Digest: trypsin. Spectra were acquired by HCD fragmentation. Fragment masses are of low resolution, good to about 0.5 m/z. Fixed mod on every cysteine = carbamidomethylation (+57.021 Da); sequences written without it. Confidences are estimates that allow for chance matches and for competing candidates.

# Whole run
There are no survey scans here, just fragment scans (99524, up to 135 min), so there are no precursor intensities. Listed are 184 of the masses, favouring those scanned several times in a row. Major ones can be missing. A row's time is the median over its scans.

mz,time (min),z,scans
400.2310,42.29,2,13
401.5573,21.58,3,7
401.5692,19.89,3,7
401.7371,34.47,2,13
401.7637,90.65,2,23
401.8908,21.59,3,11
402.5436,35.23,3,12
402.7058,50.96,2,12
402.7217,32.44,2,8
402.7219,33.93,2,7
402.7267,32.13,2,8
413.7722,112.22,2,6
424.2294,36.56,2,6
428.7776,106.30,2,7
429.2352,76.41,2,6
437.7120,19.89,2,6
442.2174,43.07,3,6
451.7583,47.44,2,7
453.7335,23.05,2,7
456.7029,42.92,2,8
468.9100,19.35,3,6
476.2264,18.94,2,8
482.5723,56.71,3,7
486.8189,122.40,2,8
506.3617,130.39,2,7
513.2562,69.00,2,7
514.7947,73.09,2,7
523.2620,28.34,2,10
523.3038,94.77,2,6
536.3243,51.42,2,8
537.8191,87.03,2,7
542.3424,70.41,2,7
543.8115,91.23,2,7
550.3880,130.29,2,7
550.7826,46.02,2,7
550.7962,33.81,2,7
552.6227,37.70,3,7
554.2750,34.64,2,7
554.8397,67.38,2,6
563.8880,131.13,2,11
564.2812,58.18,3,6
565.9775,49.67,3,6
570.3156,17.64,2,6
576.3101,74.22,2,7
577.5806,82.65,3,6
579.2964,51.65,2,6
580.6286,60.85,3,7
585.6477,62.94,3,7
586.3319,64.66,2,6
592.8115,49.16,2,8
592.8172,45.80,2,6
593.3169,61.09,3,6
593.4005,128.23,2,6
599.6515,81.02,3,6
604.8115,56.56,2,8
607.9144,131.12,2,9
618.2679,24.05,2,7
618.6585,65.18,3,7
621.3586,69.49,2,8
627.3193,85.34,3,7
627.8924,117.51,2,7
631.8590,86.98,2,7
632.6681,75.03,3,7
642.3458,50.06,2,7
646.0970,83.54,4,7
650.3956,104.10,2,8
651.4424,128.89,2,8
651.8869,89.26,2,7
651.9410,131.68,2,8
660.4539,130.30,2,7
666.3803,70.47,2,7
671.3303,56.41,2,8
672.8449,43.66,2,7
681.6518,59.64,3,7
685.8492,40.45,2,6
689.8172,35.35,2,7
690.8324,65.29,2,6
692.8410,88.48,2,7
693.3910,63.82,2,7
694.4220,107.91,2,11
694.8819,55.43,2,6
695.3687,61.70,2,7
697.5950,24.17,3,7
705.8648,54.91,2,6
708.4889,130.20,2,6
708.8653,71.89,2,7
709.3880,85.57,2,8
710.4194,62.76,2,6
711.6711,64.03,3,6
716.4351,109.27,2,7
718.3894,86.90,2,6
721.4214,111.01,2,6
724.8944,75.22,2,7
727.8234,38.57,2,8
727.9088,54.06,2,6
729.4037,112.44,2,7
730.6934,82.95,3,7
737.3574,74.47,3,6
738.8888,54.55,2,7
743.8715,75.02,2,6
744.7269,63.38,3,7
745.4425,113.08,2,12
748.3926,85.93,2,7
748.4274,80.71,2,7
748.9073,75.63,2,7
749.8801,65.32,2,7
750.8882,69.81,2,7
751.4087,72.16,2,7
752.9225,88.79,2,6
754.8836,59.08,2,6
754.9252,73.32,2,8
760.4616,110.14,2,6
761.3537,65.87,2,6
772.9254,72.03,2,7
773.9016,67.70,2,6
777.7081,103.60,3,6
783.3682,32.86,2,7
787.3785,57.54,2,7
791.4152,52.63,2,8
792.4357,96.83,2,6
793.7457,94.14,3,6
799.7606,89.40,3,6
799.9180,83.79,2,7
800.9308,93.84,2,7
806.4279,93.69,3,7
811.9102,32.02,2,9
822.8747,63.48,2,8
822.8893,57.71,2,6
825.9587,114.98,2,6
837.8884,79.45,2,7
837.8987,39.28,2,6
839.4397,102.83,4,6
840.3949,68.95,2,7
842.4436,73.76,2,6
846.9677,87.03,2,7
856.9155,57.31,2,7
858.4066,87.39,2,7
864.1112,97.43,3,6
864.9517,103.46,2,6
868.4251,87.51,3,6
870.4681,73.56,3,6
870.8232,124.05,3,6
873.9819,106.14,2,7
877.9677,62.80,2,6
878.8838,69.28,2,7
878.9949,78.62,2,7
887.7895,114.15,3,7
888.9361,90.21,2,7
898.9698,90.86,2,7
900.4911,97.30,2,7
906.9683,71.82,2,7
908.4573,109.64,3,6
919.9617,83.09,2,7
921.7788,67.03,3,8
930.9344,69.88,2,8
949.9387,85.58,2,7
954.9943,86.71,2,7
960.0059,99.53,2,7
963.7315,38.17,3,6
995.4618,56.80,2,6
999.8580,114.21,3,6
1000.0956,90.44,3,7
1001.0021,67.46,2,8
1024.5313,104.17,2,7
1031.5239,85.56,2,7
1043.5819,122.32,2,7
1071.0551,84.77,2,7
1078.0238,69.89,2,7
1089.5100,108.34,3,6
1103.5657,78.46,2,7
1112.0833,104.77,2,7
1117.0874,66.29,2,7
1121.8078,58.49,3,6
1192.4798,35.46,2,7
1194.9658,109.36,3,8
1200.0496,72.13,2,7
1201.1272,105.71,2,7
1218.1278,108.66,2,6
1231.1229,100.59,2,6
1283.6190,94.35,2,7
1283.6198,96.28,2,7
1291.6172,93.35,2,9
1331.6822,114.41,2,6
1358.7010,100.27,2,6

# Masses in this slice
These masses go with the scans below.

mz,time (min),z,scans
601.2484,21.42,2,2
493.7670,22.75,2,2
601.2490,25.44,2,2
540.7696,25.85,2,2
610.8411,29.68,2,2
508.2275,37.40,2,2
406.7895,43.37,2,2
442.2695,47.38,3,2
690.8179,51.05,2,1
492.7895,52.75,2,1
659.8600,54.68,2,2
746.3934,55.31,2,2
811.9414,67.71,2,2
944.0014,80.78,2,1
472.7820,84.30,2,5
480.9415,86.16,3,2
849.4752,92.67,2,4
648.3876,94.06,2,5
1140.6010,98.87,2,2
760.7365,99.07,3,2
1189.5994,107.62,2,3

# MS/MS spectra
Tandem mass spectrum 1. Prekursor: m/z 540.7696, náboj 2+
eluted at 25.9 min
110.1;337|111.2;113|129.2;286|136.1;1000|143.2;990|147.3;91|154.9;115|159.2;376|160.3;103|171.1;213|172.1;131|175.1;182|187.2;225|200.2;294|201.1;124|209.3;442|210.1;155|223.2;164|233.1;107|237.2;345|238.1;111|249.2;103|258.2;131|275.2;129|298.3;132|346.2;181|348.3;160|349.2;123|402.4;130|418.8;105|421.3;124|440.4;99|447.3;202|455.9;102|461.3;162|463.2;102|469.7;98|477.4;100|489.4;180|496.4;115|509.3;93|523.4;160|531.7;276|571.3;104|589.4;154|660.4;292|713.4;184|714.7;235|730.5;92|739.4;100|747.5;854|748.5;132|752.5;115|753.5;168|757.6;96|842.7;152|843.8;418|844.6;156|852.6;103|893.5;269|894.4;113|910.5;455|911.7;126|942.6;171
Fragment assignments: y1 147.3; y2 275.2; y3 346.2; y4 461.3; y5 589.4; y6 660.4; y7 747.5; y8 910.5; y8^2+ 455.9; b2 171.1; b4 421.3; y1-H2O 129.2; y2-NH3 258.2; y5-H2O 571.3; y7-NH3 730.5; a2 143.2; imm(Y) 136.1; y7 iso1 748.5; y8 iso1 911.7
Putative IDs:
1. GIYSAQDAQK, probability 0.99

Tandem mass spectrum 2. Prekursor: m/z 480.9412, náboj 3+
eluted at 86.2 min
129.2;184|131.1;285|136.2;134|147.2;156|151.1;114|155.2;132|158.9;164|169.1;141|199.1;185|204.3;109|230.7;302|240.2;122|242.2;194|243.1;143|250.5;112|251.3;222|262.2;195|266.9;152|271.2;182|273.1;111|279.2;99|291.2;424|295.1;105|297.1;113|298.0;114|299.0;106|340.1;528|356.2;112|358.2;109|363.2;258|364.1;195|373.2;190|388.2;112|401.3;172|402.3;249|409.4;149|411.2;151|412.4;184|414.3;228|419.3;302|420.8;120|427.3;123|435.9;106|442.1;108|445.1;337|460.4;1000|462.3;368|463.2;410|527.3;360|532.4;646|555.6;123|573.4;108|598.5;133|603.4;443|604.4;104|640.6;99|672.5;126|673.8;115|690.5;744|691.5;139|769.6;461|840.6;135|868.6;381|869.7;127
Fragment assignments: y1 147.2; y2 262.2; y3 363.2; y4 460.4; y4^2+ 230.7; y5 573.4; y6 672.5; y7^2+ 401.3; b3 414.3; b4 527.3; b6 769.6; b7 868.6; y1-H2O 129.2; imm(Y) 136.2; b7 iso1 869.7
Putative IDs:
1. YLHLLEVIPTDK, probability 0.99

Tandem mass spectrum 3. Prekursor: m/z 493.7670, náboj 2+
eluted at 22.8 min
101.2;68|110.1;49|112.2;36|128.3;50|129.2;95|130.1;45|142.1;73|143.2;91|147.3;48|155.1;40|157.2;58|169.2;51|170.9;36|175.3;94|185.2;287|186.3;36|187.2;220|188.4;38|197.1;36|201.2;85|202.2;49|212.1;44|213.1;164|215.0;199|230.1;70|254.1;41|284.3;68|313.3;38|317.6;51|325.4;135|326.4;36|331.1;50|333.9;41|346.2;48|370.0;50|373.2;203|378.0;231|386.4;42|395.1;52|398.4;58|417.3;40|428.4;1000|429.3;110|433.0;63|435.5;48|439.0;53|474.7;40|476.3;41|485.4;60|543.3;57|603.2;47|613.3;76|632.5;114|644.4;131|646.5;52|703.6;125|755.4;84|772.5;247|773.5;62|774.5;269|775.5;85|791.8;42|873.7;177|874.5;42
Fragment assignments: y1 175.3; y4 428.4; y6 644.4; y7 772.5; y8 873.7; y1-H2O 157.2; y3-H2O 313.3; y7-NH3 755.4; y7-H2O^2+ 378.0; b3-H2O 325.4; a2 187.2; y4^2+ or b2 215.0; y4 iso1 429.3; y7 iso1 773.5; y8 iso1 874.5
Putative IDs:
1. ITQTDPGVR, probability 0.99

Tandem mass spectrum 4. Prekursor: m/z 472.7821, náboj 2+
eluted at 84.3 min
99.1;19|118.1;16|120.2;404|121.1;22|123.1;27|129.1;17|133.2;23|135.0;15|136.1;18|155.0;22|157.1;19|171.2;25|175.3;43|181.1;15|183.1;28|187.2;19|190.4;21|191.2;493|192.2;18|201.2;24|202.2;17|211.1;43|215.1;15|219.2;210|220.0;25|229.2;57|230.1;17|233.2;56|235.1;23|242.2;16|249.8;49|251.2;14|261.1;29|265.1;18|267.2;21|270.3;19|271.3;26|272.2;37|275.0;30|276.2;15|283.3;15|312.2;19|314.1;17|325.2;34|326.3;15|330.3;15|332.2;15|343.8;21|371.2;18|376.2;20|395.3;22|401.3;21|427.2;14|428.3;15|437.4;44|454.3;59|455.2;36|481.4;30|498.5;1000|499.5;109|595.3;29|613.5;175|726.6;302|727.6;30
Fragment assignments: y1 175.3; y3 401.3; y4 498.5; y4^2+ 249.8; y5 613.5; y6 726.6; y7^2+ 437.4; b2 219.2; y2-NH3 271.3; y4-NH3 481.4; b2-H2O 201.2; a2 191.2; imm(F) 120.2; y4 iso1 499.5; y6 iso1 727.6
Putative IDs:
1. AFLDPLIR, probability 0.99

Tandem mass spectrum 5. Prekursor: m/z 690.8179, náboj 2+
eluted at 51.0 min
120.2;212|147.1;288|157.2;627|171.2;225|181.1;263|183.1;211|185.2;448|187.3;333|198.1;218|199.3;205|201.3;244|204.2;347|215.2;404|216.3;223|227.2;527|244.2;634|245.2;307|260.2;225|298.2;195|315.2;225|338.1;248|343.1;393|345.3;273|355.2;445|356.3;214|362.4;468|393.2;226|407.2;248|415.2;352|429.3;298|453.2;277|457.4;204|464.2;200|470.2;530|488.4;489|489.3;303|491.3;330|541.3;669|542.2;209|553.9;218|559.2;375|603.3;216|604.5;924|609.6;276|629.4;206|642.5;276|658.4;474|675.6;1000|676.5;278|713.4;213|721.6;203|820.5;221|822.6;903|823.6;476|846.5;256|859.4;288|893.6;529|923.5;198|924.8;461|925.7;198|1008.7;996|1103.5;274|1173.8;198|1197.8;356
Fragment assignments: y3 362.4; y4 491.3; y5 604.5; y6 675.6; y7 822.6; y8 893.6; y9 1008.7; b4 488.4; b5 559.2; b2-H2O 227.2; b3-H2O 355.2; b5-H2O 541.3; a3 or y3-NH3 345.3; imm(F) 120.2; y6 iso1 676.5; y7 iso1 823.6
Putative IDs:
1. EDQDAFALESQK, probability 0.99

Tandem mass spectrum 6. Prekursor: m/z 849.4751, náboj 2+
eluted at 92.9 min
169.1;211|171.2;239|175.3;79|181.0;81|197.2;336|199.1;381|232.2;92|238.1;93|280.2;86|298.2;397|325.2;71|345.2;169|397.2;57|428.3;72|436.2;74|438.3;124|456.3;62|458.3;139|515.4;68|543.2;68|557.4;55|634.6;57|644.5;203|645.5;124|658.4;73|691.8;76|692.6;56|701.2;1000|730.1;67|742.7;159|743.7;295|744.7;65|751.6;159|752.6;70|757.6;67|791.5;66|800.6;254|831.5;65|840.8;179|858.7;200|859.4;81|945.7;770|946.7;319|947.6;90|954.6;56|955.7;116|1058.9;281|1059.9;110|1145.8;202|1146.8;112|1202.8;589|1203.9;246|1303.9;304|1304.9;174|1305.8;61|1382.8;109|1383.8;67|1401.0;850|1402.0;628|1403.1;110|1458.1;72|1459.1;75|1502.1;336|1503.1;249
Fragment assignments: y1 175.3; y2 232.2; y3 345.2; y4 458.3; y5 557.4; y6 644.5; y7 743.7; y8 858.7; y9 945.7; y10 1058.9; y11 1145.8; y12 1202.8; y13 1303.9; y14 1401.0; y14^2+ 701.2; y15 1502.1; y15^2+ 751.6; b2 197.2; b3 298.2; b10 955.7; y14-H2O 1382.8; y15-H2O^2+ 742.7; b3-H2O 280.2; a2 169.1; y7 iso1 744.7; y9 iso1 946.7; y10 iso1 1059.9; y11 iso1 1146.8; y12 iso1 1203.9; y13 iso1 1304.9; y14 iso1 1402.0; y15 iso1 1503.1
Putative IDs:
1. VPTPTGSISDVSVILGR, probability 0.99

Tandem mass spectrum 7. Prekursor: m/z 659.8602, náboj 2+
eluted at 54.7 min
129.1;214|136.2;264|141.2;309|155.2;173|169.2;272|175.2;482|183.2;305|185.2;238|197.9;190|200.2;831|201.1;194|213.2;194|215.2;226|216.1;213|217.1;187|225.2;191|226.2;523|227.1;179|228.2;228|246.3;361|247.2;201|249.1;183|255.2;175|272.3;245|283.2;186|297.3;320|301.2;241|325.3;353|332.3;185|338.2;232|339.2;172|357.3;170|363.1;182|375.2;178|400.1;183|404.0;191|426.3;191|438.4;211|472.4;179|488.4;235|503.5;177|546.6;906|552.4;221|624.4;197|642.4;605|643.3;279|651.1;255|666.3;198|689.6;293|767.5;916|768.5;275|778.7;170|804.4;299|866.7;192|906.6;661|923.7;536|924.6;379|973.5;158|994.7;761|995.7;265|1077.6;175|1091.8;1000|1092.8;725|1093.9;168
Fragment assignments: y1 175.2; y4 503.5; y6 767.5; y7 866.7; y8 923.7; y9 994.7; y10 1091.8; y10^2+ 546.6; b2 228.2; b3 325.3; b6 552.4; y8-NH3 906.6; a2 200.2; a3 297.3; precursor-H2O^2+ 651.1; imm(Y) 136.2; y6 iso1 768.5; y8 iso1 924.6; y9 iso1 995.7; y10 iso1 1092.8
Putative IDs:
1. NLPAGVTYVQTR, probability 0.99

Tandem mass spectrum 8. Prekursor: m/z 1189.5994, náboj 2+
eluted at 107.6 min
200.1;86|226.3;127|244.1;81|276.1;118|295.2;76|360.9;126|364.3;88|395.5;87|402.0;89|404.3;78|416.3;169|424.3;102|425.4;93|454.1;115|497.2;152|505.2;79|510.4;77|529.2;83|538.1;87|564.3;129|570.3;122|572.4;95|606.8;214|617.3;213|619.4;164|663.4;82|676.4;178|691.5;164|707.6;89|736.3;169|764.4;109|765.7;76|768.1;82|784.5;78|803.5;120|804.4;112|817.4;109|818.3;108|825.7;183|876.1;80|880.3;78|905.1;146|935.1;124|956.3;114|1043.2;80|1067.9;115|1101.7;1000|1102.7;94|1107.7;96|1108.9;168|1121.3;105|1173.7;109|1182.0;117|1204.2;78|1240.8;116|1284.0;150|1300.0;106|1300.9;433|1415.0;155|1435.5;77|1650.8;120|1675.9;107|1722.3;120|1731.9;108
Fragment assignments: y11 1101.7; y13 1300.9; y14^2+ 707.6; b5 564.3; b7 736.3; b6-H2O 617.3; y11 iso1 1102.7
Putative IDs:
1. DFSLTATDLLQAPEGSVTEAGVR selected as M+1, probability 0.60
2. none of these, probability 0.40

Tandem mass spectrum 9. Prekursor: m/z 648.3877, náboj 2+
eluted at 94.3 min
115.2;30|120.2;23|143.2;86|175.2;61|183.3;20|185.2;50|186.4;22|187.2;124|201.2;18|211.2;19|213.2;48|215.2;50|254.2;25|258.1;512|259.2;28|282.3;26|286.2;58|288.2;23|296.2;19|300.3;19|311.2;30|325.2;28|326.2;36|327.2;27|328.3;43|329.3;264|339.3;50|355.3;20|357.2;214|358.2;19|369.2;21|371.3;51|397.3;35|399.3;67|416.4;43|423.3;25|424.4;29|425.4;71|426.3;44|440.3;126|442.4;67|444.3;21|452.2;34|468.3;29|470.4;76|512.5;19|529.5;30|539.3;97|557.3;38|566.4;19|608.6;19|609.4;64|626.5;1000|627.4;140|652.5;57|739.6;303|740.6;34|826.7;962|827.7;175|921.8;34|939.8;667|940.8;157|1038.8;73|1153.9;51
Fragment assignments: y1 175.2; y2 288.2; y4 416.4; y5 529.5; y6 626.5; y7 739.6; y8 826.7; y9 939.8; y10 1038.8; y11 1153.9; b2 143.2; b3 258.1; b4 357.2; b5 470.4; b6 557.3; y4-NH3 399.3; y6-NH3 609.4; y9-H2O 921.8; b4-H2O 339.3; b5-H2O 452.2; b6-H2O 539.3; b7-H2O 652.5; a2 115.2; a4 329.3; a5 442.4; b4 iso1 358.2; y6 iso1 627.4; y7 iso1 740.6; y8 iso1 827.7; y9 iso1 940.8
Putative IDs:
1. AADVLSLPLGAIR, probability 0.99

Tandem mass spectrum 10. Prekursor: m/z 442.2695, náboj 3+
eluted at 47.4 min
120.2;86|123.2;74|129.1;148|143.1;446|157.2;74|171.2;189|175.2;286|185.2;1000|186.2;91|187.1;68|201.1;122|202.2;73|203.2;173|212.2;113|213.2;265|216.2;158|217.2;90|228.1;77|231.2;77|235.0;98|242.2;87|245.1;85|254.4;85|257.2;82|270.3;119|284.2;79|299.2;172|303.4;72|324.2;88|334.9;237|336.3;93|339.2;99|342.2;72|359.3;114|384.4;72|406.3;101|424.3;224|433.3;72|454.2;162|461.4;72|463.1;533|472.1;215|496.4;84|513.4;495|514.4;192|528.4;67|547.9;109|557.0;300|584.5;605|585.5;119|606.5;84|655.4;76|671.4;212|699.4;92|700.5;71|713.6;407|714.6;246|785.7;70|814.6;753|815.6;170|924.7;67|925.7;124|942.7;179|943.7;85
Fragment assignments: no ion series assigned
Putative IDs: not identified

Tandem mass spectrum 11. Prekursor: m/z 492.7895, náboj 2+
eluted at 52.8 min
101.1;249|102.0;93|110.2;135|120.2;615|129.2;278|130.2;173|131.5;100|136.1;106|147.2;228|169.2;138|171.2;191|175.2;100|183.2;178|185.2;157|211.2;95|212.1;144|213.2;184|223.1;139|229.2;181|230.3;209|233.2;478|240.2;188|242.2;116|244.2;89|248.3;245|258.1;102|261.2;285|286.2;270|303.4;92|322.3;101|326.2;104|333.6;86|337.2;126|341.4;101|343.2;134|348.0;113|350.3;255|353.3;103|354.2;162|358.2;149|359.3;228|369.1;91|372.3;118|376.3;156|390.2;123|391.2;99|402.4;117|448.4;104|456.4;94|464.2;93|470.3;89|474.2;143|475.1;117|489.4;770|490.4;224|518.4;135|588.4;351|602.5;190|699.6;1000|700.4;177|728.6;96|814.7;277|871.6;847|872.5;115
Fragment assignments: y1 147.2; y3 303.4; y4 402.4; y5 489.4; y6 602.5; y7 699.6; y8 814.7; y9 871.6; b2 171.2; b3 286.2; y1-H2O 129.2; y2-NH3 229.2; y5 iso1 490.4; y7 iso1 700.4; y9 iso1 872.5
Putative IDs:
1. IGDPISVGVK, probability 0.99

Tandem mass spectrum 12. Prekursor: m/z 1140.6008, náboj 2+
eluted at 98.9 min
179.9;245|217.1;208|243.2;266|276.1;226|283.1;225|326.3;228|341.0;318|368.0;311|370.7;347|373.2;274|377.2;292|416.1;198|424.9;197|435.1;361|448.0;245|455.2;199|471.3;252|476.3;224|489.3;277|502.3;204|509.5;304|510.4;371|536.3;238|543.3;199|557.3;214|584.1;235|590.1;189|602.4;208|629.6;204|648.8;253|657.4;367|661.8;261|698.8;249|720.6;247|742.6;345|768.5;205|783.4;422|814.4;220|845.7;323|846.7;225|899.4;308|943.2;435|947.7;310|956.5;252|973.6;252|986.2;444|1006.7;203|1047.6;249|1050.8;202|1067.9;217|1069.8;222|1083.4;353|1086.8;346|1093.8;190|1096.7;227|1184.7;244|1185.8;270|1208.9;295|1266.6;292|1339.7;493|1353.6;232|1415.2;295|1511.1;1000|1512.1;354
Fragment assignments: y8 845.7; y9 973.6; y10 1086.8; y11 1185.8; y14 1511.1; b5 471.3; y10-NH3 1069.8; a8 742.6; y8 iso1 846.7; y14 iso1 1512.1
Putative IDs:
1. GNGELANNPIDVLQSGNSVILR, probability 0.90

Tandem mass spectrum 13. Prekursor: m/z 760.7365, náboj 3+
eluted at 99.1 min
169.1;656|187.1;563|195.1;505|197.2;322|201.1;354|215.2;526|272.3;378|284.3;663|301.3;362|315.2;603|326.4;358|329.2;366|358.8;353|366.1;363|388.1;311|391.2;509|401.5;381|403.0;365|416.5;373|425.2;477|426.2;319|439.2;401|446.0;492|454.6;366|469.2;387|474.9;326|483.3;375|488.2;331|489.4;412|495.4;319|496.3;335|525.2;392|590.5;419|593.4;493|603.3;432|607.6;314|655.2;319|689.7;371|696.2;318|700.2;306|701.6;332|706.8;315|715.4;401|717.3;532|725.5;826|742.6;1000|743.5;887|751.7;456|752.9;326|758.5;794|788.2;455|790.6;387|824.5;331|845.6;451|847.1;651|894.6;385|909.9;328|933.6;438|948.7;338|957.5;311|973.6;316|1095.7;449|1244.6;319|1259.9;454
Fragment assignments: y3 401.5; y6 701.6; y7 758.5; y8 845.6; y9 973.6; y11^2+ 593.4; b16^2+ 790.6; a3 201.1
Putative IDs:
1. GNGELANNPIDVLQSGNSVILR, probability 0.90

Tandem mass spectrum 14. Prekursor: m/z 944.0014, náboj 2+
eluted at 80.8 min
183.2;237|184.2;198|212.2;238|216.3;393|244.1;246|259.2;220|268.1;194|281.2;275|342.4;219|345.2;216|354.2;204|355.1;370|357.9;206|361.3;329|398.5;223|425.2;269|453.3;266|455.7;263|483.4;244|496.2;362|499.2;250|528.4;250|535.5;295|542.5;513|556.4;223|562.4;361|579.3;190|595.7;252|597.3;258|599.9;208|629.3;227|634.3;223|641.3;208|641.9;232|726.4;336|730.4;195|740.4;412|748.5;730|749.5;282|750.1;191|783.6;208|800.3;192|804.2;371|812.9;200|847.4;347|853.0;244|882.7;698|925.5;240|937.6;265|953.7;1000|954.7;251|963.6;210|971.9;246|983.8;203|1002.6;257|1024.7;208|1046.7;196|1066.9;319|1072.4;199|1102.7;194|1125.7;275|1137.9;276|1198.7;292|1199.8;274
Fragment assignments: y6 542.5; y10 882.7; y11 953.7; y12 1066.9; y13 1137.9; b2 216.3; b3-H2O 361.3; y11 iso1 954.7
Putative IDs:
1. NTYQGDAALAGVALAGPAVK, probability 0.90

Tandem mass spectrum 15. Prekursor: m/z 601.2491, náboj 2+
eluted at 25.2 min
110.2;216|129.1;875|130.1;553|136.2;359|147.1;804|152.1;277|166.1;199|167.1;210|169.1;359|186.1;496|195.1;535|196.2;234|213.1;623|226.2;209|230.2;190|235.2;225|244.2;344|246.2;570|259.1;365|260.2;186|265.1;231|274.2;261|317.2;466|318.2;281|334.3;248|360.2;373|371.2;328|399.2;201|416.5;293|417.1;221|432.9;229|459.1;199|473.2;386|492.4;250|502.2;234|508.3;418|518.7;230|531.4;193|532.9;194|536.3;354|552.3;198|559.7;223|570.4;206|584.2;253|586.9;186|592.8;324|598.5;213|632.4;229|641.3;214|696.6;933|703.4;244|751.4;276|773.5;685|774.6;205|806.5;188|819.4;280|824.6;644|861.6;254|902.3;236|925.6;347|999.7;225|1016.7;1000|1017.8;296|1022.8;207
Fragment assignments: y1 147.1; y2 246.2; y4 508.3; y6 696.6; y8 824.6; y9 925.6; y1-H2O 129.1; y8-H2O 806.5; b2-H2O 259.1; b3-H2O 360.2; b4-H2O 417.1
Putative IDs:
1. EM[Oxidation]TGAGMM[Oxidation]DVK, probability 0.70
2. EM[Oxidation]TGAGM[Oxidation]MDVK, probability 0.30

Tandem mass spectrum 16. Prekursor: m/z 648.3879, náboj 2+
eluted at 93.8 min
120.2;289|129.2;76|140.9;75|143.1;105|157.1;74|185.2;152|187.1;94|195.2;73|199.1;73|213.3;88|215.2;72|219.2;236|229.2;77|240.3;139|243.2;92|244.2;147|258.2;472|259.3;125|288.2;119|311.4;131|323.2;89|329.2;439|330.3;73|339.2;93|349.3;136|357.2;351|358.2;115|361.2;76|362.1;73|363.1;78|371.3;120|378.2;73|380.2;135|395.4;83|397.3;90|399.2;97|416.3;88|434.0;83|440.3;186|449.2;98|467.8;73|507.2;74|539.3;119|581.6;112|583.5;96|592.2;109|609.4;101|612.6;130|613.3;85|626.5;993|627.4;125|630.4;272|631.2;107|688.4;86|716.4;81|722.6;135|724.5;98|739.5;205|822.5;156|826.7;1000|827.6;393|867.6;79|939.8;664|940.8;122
The same precursor as scan 9. Shared peaks include that scan's b3, b4, y2, y4, y6, y7, y8 and y9.
Fragment assignments: y2 288.2; y4 416.3; y6 626.5; y7 739.5; y8 826.7; y9 939.8; b2 143.1; b3 258.2; b4 357.2; y1-H2O 157.1; y4-NH3 399.2; y6-NH3 609.4; b4-H2O 339.2; b6-H2O 539.3; a4 329.2; b4 iso1 358.2; y6 iso1 627.4; y8 iso1 827.6; y9 iso1 940.8
Putative IDs:
1. AADVLSLPLGAIR, probability 0.99

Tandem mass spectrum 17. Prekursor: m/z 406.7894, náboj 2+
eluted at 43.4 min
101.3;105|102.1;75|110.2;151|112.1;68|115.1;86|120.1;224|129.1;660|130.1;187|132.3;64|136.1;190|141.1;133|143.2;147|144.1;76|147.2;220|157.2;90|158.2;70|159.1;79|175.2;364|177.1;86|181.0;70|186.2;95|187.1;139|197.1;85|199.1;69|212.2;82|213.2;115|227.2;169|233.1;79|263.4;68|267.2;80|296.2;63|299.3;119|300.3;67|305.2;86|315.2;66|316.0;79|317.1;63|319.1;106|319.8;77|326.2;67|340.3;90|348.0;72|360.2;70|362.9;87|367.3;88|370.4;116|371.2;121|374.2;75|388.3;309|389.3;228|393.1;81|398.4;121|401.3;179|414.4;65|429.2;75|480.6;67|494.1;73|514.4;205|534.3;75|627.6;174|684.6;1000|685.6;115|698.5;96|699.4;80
Fragment assignments: y1 175.2; y3 401.3; y4 514.4; y5 627.6; y6 684.6; b2 186.2; b3 299.3; y1-H2O 157.2; a1 101.3; y6 iso1 685.6
Putative IDs:
1. KGIILLR, probability 0.99

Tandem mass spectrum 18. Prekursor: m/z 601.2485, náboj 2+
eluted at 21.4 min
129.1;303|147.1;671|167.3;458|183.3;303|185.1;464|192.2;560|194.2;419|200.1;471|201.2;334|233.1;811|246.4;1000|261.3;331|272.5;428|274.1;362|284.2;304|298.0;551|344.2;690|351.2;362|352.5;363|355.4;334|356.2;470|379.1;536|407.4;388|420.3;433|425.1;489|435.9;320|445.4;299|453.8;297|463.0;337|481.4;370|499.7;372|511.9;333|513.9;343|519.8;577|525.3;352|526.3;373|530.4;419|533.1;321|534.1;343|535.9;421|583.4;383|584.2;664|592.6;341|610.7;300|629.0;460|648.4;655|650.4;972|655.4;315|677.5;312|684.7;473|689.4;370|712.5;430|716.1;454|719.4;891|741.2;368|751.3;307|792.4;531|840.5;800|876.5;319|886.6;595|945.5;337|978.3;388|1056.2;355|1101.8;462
Fragment assignments: y1 147.1; y2 246.4; y5 655.4; y6 712.5; y8 840.5; b2 261.3; y1-H2O 129.1; a2 233.1; precursor-H2O^2+ 592.6
Putative IDs:
1. EMTGAGM[Oxidation]M[Oxidation]DVK, probability 0.99

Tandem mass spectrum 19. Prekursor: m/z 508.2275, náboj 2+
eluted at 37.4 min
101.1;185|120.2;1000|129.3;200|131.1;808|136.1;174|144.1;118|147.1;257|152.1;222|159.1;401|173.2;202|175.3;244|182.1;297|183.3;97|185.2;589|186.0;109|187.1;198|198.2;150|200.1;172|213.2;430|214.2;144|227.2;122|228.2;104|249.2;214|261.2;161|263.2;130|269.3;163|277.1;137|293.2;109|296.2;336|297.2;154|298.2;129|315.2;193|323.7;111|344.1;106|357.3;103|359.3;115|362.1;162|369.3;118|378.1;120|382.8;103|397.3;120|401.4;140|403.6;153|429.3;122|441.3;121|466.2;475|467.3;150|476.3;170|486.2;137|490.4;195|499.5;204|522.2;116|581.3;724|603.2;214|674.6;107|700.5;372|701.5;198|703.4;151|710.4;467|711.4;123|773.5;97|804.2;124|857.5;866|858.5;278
Fragment assignments: y1 175.3; y3 466.2; y4 581.3; y5 710.4; y6 857.5; y6^2+ 429.3; b2 159.1; a2 131.1; precursor-H2O^2+ 499.5; imm(F) 120.2; imm(Y) 136.1; y3 iso1 467.3; y5 iso1 711.4; y6 iso1 858.5
Putative IDs:
1. SAFEDYQR, probability 0.99

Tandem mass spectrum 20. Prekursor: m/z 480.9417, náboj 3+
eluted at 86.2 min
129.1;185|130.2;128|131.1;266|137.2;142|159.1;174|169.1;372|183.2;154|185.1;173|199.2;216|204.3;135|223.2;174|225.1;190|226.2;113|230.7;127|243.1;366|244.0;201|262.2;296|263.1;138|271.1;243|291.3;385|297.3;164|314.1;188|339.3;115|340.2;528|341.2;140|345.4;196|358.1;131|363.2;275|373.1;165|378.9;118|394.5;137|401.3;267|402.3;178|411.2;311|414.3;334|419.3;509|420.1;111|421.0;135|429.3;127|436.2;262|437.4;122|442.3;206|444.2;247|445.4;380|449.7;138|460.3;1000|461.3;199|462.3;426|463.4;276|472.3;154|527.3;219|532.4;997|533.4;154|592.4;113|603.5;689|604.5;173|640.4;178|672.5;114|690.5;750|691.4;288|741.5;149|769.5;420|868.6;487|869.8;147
The same precursor as scan 2 and at about the same time. Recurring here: scan 2's b6, b7, y2, y3, y4, y4^2+, y6 and y7^2+.
Fragment assignments: y2 262.2; y3 363.2; y4 460.3; y4^2+ 230.7; y6 672.5; y7^2+ 401.3; b3 414.3; b4 527.3; b5 640.4; b6 769.5; b7 868.6; y4-H2O 442.3; y4 iso1 461.3; b7 iso1 869.8
Putative IDs:
1. YLHLLEVIPTDK, probability 0.99

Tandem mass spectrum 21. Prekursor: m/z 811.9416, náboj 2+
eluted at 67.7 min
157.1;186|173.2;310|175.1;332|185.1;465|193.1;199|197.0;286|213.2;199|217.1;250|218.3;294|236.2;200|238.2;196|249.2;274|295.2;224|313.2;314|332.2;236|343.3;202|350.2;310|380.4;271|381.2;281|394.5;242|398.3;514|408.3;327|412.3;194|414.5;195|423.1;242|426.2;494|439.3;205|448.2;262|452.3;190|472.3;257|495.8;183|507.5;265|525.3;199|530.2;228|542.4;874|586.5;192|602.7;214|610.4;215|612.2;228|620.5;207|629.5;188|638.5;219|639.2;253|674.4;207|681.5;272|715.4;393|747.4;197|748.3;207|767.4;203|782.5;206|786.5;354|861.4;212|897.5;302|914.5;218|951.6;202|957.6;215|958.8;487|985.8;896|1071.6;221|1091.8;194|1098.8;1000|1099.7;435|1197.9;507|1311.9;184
Fragment assignments: y2 218.3; y6 542.4; y8 786.5; y9 914.5; y10 985.8; y11 1098.8; y12 1197.9; b4 313.2; b5 426.2; b6 525.3; b7 638.5; b4-H2O 295.2; b5-H2O 408.3; b6-H2O 507.5; b7-H2O 620.5; a5 398.3; a7 610.4; y11 iso1 1099.7
Putative IDs:
1. GPSALVLAQEDPAGVAK, probability 0.99

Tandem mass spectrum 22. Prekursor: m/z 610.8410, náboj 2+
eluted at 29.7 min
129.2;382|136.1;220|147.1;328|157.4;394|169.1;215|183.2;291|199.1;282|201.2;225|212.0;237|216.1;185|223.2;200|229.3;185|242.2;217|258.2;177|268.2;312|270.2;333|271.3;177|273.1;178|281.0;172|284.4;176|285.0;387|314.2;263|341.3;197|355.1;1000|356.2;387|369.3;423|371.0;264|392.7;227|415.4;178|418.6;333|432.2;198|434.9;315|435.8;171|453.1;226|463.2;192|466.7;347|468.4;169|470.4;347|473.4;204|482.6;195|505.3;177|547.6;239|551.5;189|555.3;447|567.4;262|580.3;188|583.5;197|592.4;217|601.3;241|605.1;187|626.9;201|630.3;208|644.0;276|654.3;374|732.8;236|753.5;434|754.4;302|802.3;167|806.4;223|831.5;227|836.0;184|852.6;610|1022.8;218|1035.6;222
Fragment assignments: y4 555.3; y5 654.3; y6 753.5; y7 852.6; b2 199.1; b3 270.2; b4 369.3; b5 468.4; b6 567.4; a3 242.2; a4 341.3
Putative IDs:
1. TPAVVVVHENR, probability 0.99

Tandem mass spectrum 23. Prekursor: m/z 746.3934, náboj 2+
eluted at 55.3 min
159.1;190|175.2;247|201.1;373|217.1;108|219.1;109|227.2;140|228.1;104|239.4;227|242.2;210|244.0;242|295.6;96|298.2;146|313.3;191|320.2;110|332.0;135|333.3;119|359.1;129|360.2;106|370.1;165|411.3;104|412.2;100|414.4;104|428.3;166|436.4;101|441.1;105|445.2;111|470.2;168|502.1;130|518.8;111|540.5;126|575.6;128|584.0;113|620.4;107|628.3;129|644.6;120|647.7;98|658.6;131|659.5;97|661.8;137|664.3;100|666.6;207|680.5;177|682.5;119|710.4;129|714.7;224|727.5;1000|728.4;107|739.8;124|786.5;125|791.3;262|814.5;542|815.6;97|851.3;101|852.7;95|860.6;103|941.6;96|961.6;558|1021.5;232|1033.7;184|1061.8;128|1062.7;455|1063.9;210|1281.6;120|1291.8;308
Fragment assignments: y1 175.2; y3 333.3; y7 727.5; y8 814.5; y9 961.6; y10 1062.7; y13 1291.8; b2 201.1; y7 iso1 728.4; y8 iso1 815.6; y10 iso1 1063.9
Putative IDs:
1. VTGTATFSPSPIGTR, probability 0.99

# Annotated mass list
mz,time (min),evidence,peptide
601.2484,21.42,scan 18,EMTGAGM[Oxidation]M[Oxidation]DVK
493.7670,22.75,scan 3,ITQTDPGVR
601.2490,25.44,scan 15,EM[Oxidation]TGAGMM[Oxidation]DVK (site uncertain)
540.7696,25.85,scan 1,GIYSAQDAQK
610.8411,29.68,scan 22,TPAVVVVHENR
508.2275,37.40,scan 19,SAFEDYQR
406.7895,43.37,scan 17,KGIILLR
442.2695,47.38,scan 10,unlabelled
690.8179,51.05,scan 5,EDQDAFALESQK
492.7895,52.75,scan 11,IGDPISVGVK
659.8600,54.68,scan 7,NLPAGVTYVQTR
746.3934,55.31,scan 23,VTGTATFSPSPIGTR
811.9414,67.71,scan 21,GPSALVLAQEDPAGVAK
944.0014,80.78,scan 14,NTYQGDAALAGVALAGPAVK
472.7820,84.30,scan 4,AFLDPLIR
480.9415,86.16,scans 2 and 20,YLHLLEVIPTDK
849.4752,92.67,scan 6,VPTPTGSISDVSVILGR
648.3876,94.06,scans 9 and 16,AADVLSLPLGAIR
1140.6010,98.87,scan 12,GNGELANNPIDVLQSGNSVILR
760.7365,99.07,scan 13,GNGELANNPIDVLQSGNSVILR
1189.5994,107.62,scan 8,DFSLTATDLLQAPEGSVTEAGVR selected as M+1 (uncertain)